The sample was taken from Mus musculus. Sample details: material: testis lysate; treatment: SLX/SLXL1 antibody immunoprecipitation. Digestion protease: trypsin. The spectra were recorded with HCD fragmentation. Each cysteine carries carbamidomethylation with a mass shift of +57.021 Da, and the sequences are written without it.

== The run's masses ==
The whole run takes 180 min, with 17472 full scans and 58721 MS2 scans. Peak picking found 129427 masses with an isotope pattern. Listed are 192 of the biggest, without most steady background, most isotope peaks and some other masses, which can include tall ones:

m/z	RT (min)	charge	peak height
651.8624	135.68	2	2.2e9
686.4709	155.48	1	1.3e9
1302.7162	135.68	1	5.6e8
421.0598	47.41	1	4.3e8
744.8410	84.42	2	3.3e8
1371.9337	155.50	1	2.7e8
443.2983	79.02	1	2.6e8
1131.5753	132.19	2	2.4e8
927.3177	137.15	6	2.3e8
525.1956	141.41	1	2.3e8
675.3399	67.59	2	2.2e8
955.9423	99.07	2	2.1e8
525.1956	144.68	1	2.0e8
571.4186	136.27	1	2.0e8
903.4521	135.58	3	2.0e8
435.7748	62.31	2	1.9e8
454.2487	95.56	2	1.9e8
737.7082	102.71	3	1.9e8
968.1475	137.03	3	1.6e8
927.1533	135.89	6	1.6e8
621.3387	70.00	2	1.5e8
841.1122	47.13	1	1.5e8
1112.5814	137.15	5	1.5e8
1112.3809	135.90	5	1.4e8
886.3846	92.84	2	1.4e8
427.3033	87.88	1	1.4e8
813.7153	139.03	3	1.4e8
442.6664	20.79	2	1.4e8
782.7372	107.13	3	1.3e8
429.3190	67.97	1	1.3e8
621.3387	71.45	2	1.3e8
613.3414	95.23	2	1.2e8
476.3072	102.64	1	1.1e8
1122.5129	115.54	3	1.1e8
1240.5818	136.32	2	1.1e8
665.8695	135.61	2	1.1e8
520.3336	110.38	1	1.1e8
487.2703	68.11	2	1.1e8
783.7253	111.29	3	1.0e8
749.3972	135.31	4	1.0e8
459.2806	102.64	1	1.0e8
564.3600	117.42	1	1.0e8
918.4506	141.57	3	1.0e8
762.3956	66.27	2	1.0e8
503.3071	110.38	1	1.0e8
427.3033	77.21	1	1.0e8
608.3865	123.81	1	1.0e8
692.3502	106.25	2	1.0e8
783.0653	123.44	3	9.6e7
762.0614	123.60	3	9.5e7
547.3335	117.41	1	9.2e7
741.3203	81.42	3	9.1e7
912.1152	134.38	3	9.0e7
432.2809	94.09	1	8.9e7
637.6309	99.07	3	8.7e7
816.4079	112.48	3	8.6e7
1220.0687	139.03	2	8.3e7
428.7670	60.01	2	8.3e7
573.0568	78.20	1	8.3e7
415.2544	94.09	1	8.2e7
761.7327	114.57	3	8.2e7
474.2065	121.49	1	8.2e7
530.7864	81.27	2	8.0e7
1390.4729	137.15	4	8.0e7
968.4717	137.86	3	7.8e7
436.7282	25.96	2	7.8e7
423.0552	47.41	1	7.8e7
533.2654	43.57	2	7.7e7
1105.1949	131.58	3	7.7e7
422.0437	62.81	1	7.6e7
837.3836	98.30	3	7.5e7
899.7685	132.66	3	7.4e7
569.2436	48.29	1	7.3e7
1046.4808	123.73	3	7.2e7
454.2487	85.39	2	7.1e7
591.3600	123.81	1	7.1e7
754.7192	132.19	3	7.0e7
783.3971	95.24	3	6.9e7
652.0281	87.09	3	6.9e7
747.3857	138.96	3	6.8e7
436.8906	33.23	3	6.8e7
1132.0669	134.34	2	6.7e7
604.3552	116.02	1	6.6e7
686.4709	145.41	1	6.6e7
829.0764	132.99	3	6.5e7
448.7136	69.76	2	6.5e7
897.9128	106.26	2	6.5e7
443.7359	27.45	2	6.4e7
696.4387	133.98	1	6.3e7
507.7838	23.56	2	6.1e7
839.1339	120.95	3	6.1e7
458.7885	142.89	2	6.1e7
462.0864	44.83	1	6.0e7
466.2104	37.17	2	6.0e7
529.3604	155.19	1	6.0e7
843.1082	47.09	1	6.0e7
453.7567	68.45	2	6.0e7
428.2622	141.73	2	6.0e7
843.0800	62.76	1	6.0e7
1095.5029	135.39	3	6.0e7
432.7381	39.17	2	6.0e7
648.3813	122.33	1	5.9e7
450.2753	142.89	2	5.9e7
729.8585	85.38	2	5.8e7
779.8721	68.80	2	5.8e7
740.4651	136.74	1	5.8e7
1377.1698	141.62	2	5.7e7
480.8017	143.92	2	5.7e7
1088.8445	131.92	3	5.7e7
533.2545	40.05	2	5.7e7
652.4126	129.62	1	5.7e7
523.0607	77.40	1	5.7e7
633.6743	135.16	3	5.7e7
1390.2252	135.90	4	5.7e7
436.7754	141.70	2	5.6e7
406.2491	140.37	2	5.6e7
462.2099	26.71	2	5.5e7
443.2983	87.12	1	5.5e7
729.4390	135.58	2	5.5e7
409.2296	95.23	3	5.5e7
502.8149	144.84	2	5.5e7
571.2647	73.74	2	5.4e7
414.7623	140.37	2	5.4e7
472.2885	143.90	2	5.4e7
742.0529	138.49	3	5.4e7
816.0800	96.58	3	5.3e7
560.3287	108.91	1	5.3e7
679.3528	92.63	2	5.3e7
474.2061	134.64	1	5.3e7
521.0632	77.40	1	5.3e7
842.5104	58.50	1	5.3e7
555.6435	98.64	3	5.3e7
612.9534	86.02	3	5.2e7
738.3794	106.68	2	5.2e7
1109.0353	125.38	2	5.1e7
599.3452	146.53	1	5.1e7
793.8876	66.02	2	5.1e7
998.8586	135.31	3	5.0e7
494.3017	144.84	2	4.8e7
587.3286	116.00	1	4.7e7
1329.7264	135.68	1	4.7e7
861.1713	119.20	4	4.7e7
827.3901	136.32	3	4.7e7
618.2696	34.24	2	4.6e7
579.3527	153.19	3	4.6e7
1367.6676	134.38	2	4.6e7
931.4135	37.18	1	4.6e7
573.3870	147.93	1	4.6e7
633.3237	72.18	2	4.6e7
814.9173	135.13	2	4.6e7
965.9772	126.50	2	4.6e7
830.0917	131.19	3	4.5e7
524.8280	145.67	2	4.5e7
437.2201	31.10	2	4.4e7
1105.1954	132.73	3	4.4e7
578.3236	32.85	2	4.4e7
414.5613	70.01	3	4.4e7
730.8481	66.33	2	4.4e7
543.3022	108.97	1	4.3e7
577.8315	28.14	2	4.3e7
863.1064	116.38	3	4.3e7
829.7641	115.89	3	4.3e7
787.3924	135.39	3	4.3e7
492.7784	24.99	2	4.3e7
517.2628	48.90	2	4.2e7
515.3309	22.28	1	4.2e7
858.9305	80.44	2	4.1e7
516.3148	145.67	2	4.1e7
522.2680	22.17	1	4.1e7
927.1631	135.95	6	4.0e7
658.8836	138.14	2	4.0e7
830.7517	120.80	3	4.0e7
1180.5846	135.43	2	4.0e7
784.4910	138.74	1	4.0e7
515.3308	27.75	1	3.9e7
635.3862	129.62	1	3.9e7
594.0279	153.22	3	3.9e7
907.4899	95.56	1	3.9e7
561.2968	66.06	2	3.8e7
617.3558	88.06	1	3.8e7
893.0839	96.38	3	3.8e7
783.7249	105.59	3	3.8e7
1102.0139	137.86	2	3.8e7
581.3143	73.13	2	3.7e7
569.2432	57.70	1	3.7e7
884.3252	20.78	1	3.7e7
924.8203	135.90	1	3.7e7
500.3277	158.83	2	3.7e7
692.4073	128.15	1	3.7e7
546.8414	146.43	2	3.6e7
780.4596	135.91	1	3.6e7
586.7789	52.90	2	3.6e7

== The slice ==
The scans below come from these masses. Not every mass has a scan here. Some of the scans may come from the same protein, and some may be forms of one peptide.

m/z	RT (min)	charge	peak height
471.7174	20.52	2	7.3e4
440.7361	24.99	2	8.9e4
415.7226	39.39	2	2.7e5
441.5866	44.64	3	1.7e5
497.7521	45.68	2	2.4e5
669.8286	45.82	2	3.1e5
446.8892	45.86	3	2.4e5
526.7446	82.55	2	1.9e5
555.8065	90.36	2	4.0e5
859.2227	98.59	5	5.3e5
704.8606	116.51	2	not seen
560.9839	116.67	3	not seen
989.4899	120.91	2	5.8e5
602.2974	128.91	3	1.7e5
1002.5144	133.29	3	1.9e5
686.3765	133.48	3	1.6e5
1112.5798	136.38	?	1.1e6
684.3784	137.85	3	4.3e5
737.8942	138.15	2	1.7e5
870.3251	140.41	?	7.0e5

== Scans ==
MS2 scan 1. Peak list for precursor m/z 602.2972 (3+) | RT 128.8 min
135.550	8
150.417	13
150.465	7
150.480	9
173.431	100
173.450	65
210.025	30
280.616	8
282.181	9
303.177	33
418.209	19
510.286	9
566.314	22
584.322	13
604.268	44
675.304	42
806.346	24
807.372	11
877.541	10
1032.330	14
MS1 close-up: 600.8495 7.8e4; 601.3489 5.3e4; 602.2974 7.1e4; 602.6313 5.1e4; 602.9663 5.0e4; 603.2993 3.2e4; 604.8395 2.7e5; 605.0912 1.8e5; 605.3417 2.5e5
Top hit: LSVIEVAASEMAADDQR
Conf.: good, 90%
Marked peaks: 282.181 b3-H2O | 303.177 y2 | 604.268 y5 | 675.304 y6 | 806.346 y7

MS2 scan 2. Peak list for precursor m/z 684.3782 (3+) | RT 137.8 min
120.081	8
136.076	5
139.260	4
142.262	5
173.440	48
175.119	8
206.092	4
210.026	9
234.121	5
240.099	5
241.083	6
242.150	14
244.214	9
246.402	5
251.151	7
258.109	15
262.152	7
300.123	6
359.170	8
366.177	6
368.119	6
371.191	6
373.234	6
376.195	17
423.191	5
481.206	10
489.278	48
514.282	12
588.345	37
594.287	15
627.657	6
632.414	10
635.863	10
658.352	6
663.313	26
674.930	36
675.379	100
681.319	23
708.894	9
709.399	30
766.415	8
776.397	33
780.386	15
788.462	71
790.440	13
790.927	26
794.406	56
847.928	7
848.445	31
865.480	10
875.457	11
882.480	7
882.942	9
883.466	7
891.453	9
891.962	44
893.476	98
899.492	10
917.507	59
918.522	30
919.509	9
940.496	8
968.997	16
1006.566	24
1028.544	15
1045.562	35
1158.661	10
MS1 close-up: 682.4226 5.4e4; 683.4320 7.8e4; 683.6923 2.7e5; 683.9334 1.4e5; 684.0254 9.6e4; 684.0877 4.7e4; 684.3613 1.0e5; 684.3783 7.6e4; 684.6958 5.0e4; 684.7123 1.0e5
Top hit: LHDDLSLVIQELSVINSR
Conf.: firm, 99%
Marked peaks: 175.119 y1 | 240.099 internal-QE-H2O | 242.150 internal-IQ | 251.151 b2 | 258.109 internal-QE | 262.152 y2 | 359.170 y3-NH3 | 366.177 b3 | 368.119 internal-HDD | 371.191 internal-IQE | 376.195 y3 | 481.206 b4 | 489.278 y4 | 514.282 y9-H2O^2 | 588.345 y5 | 594.287 b5 | 658.352 y6-NH3 | 663.313 b6-H2O | 675.379 y6 | 681.319 b6 | 766.415 a7 | 776.397 b7-H2O | 788.462 y7 | 794.406 b7 | 865.480 a8 | 875.457 b8-H2O | 893.476 b8 | 899.492 y8-H2O | 917.507 y8 | 1006.566 b9 | 1028.544 y9-NH3 | 1045.562 y9 | 1158.661 y10

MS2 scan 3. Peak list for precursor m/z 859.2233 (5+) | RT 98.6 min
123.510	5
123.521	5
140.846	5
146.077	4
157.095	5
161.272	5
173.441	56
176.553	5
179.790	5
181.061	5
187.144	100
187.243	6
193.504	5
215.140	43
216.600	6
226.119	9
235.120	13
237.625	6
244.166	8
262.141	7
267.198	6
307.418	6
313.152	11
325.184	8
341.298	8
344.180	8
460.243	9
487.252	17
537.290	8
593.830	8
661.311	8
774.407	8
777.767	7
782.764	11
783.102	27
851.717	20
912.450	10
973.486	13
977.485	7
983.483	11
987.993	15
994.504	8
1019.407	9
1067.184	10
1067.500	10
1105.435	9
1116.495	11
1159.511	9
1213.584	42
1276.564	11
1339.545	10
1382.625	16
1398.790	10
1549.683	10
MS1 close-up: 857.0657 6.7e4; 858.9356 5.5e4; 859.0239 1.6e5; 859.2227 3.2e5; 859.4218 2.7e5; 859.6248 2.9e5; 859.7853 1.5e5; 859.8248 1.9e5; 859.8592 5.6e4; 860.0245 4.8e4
Top hit: TLEPSQVSLHPQVLPLPHSSSECDRPADPNPMLSSPQDK as its M+1 isotope
Conf.: good, 90%
Marked peaks: 187.144 a2 | 215.140 b2 | 226.119 internal-PQ | 235.120 y4-H2O^2 | 262.141 y2 | 313.152 internal-PSQ | 344.180 b3 | 487.252 y4 | 661.311 y6 | 774.407 y7 | 1067.184 y29^3 | 1159.511 y21^2 | 1213.584 y11 | 1276.564 y23^2 | 1382.625 y13-NH3

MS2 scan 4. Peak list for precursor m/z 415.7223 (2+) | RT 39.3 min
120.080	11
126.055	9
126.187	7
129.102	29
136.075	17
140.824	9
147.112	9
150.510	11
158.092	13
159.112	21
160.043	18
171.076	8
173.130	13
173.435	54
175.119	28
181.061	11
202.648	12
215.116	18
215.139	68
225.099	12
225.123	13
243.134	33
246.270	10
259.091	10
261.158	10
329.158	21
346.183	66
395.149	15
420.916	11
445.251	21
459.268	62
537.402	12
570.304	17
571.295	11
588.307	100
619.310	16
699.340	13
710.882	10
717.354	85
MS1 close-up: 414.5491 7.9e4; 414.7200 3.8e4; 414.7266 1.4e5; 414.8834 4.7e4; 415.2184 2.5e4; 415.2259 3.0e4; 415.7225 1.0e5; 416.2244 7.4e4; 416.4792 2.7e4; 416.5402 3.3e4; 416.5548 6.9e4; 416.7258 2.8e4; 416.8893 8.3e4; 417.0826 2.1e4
Top hit: IEELGGGR
Conf.: firm, 99%
Marked peaks: 158.092 y1-NH3 | 175.119 y1 | 215.116 y2-NH3 | 215.139 a2 | 225.123 b2-H2O | 243.134 b2 | 259.091 internal-EE | 329.158 y4-NH3 | 346.183 y4 | 459.268 y5 | 570.304 y6-H2O | 588.307 y6 | 699.340 y7-H2O | 717.354 y7

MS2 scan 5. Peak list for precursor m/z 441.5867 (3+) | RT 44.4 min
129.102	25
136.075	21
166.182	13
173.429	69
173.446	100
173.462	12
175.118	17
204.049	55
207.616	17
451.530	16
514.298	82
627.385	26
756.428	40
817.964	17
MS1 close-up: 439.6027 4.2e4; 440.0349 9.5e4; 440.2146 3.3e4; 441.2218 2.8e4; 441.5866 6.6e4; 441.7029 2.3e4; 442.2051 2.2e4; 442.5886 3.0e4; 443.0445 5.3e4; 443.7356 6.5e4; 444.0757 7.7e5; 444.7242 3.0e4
Top hit: KSTIHELPLER
Conf.: good, 90%
Marked peaks: 175.118 y1 | 514.298 y4 | 627.385 y5 | 756.428 y6

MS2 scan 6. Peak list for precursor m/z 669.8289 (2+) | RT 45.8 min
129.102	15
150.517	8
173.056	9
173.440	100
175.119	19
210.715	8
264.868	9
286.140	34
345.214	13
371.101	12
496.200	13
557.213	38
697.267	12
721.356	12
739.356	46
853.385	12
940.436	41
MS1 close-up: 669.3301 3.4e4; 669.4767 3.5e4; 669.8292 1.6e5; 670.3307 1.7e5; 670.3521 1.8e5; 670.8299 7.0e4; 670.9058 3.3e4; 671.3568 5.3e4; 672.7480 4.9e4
Top hit: GDILSNPCHTPK
Conf.: firm, 99%
Marked peaks: 129.102 y1-H2O | 173.056 b2 | 286.140 b3 | 345.214 y3 | 496.200 internal-PCHT | 721.356 y6-H2O | 739.356 y6 | 940.436 y8

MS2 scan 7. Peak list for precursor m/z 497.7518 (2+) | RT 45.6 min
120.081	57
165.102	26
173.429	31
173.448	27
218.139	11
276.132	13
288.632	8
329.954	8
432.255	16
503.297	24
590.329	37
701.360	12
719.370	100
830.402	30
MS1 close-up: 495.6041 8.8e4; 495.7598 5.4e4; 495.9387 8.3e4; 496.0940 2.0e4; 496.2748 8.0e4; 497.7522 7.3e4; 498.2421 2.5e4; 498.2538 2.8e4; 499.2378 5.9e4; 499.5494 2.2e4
Top hit: FQESAGLSR
Conf.: firm, 99%
Marked peaks: 120.081 imm(F) | 276.132 b2 | 432.255 y4 | 503.297 y5 | 590.329 y6 | 701.360 y7-H2O | 719.370 y7 | 830.402 y8-NH3

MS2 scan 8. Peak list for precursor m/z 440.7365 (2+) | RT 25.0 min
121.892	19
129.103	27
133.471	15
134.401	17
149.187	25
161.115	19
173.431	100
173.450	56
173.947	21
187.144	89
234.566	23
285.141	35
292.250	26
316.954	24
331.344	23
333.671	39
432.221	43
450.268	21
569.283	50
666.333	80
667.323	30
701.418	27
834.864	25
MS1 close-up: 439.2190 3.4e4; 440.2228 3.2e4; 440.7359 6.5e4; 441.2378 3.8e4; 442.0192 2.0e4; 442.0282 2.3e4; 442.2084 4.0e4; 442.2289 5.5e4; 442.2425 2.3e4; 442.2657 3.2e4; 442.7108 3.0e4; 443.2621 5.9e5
Top hit: TLPHEQR
Conf.: good, 95%
Marked peaks: 187.144 a2 | 285.141 y4^2 | 333.671 y5^2 | 432.221 y3 | 569.283 y4 | 666.333 y5

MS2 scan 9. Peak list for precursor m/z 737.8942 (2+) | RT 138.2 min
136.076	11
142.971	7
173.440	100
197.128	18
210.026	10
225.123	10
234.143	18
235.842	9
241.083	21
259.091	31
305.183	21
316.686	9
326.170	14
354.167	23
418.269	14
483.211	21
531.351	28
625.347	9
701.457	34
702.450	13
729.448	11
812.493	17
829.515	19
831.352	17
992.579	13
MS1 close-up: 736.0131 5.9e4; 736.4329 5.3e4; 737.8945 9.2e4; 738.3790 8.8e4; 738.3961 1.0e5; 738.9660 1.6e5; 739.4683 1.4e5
Top hit: [-17.0265]-QLEEYQGILLASK
Conf.: firm, 99%
Marked peaks: 136.076 imm(Y) | 197.128 a2 | 225.123 b2 | 234.143 y2 | 241.083 internal-EE-H2O | 259.091 internal-EE | 305.183 y3 | 326.170 a3 | 354.167 b3 | 418.269 y4 | 483.211 b4 | 531.351 y5 | 701.457 y7 | 812.493 y8-NH3 | 829.515 y8 | 831.352 b7 | 992.579 y9

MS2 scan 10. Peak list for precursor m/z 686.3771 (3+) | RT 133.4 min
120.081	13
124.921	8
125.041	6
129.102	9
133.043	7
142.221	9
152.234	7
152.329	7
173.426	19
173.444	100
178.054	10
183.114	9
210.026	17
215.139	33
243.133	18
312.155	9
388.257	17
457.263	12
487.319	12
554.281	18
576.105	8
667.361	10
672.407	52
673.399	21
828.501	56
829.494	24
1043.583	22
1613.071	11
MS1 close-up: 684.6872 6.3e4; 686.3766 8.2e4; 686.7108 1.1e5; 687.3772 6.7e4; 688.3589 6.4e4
Top hit: EIVTEIESISQGVGQVQLK
Conf.: good, 90%
Marked peaks: 129.102 y1-H2O | 215.139 a2 | 243.133 b2 | 388.257 y3 | 487.319 y4 | 554.281 b5-H2O | 667.361 b6-H2O | 672.407 y6 | 828.501 y8 | 1043.583 y10

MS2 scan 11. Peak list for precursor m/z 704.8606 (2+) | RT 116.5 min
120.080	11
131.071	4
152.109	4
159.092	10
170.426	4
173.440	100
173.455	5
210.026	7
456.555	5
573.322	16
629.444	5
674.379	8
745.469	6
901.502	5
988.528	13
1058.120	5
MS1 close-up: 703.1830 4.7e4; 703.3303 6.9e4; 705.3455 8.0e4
Top hit: FSWSNLTPSELK
Conf.: good, 90%
Marked peaks: 120.080 imm(F) | 159.092 imm(W) | 573.322 y5 | 674.379 y6 | 901.502 y8 | 988.528 y9

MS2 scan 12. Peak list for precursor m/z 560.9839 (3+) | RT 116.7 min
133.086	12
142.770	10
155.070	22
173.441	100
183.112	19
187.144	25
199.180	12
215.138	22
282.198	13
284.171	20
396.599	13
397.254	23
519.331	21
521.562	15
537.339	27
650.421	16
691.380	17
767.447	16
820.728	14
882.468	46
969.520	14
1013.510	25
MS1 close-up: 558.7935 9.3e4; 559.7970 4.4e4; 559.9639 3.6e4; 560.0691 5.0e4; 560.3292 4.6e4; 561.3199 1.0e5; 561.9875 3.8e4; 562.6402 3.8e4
Top hit: QVITLLMDEQLLHK
Conf.: good, 90%
Marked peaks: 284.171 y2 | 397.254 y3 | 537.339 b5-H2O | 650.421 b6-H2O | 767.447 y6 | 882.468 y7 | 1013.510 y8

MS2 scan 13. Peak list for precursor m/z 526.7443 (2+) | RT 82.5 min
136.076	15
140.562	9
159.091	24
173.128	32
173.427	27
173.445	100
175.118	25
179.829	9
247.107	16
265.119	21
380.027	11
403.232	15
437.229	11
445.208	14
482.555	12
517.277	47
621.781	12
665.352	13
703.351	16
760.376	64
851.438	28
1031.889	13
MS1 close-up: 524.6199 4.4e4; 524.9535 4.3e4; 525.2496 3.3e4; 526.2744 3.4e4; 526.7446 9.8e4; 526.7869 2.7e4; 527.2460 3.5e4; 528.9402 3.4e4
Top hit: EYGWNLDR
Conf.: firm, 99%
Marked peaks: 136.076 imm(Y) | 159.091 imm(W) | 175.118 y1 | 265.119 a2 | 403.232 y3 | 517.277 y4 | 703.351 y5 | 760.376 y6

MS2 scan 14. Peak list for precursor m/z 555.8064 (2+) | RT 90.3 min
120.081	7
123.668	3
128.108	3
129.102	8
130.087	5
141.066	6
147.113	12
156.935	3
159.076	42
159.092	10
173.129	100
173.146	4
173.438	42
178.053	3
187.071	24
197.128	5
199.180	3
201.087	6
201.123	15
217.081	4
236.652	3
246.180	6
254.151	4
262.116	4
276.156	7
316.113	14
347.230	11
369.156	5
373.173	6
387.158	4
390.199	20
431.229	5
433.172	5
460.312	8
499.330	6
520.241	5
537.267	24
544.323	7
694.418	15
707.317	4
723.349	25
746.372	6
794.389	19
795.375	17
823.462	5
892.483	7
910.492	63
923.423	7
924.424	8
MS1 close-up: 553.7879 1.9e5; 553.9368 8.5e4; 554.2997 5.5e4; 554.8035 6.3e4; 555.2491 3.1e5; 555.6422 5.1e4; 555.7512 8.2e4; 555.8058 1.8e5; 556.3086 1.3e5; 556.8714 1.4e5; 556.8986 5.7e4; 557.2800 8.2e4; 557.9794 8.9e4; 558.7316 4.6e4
Top hit: SISESFLTVK
Conf.: firm, 99%
Marked peaks: 120.081 imm(F) | 129.102 y1-H2O | 130.087 y1-NH3 | 147.113 y1 | 173.129 a2 | 201.123 b2 | 217.081 internal-SE | 246.180 y2 | 347.230 y3 | 460.312 y4 | 694.418 y6 | 746.372 b7-H2O | 823.462 y7 | 892.483 y8-H2O | 910.492 y8

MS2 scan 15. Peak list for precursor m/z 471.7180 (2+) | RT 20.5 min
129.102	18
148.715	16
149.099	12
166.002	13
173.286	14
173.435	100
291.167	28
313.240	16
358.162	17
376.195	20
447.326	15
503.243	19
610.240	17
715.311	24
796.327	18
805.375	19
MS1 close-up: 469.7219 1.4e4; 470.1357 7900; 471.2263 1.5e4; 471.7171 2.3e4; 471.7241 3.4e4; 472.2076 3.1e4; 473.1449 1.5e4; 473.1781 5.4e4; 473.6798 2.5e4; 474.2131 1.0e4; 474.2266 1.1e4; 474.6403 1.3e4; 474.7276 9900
Top hit: HSQSPDSGK
Conf.: firm, 98%
Marked peaks: 129.102 y1-H2O | 291.167 y3 | 503.243 y5 | 796.327 b8 | 805.375 y8

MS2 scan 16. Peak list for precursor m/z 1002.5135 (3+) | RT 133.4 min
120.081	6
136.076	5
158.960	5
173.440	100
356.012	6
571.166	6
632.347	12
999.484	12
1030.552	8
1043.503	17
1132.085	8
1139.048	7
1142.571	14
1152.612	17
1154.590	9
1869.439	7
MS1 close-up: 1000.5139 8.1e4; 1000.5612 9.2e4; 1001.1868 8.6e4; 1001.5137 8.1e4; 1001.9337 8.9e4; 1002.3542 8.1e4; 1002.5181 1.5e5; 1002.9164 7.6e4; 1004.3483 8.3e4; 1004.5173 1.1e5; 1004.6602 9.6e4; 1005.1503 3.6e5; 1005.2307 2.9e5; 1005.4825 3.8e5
Top hit: LRLEQCQDVPSPAGTSLPLYFPSLGMK as its M+1 isotope
Conf.: tentative, 60%
Marked peaks: 120.081 imm(F) | 136.076 imm(Y) | 632.347 y6 | 1043.503 b8 | 1142.571 b9 | 1152.612 y10

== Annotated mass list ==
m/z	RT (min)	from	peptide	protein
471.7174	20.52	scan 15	HSQSPDSGK	Cgn
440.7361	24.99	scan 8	TLPHEQR	Cgn (or a close relative)
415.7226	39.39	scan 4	IEELGGGR	Ssh2
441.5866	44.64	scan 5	KSTIHELPLER	Ssh2
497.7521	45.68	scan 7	FQESAGLSR	Enthd1
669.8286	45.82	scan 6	GDILSNPCHTPK	Ssh2
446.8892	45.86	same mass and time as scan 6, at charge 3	GDILSNPCHTPK	Ssh2
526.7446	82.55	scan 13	EYGWNLDR	Ssh2
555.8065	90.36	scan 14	SISESFLTVK	Ssh2
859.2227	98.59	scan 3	TLEPSQVSLHPQVLPLPHSSSECDRPADPNPMLSSPQDK as its M+1 isotope	Ssh2
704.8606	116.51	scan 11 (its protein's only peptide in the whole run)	FSWSNLTPSELK	Glb1l3 (rests on one peptide)
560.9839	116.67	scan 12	QVITLLMDEQLLHK	Enthd1
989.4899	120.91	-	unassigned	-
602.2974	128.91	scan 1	LSVIEVAASEMAADDQR	Ssh2
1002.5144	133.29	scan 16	LRLEQCQDVPSPAGTSLPLYFPSLGMK as its M+1 isotope (uncertain)	Enthd1, if the peptide is right
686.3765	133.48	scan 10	EIVTEIESISQGVGQVQLK	Ssh2
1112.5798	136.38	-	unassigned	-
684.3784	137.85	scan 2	LHDDLSLVIQELSVINSR	Enthd1
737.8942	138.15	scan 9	[-17.0265]-QLEEYQGILLASK	Ssh2
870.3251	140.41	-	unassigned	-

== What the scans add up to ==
- Scans 1, 3, 4, 5, 6, 9, 10, 13 and 14: 9 peptides of Protein phosphatase Slingshot homolog 2 (Ssh2, Q5SW75). These scans cover residues 36-45, 410-417, 438-450, 676-683, 689-705, 751-792 and 1064-1102 of its 1423 residues.
- Scans 2, 7 and 12: 3 peptides of ENTH domain containing 1 (Enthd1, E9Q1Z2). These scans cover residues 126-139, 544-552 and 573-590 of its 618 residues. Scan 16 may belong here too.
- Scans 8 and 15: 2 peptides of Cingulin (Cgn, P59242). These scans cover residues 197-203 and 442-450 of its 1191 residues. 1 of the peptides could also come from a close relative.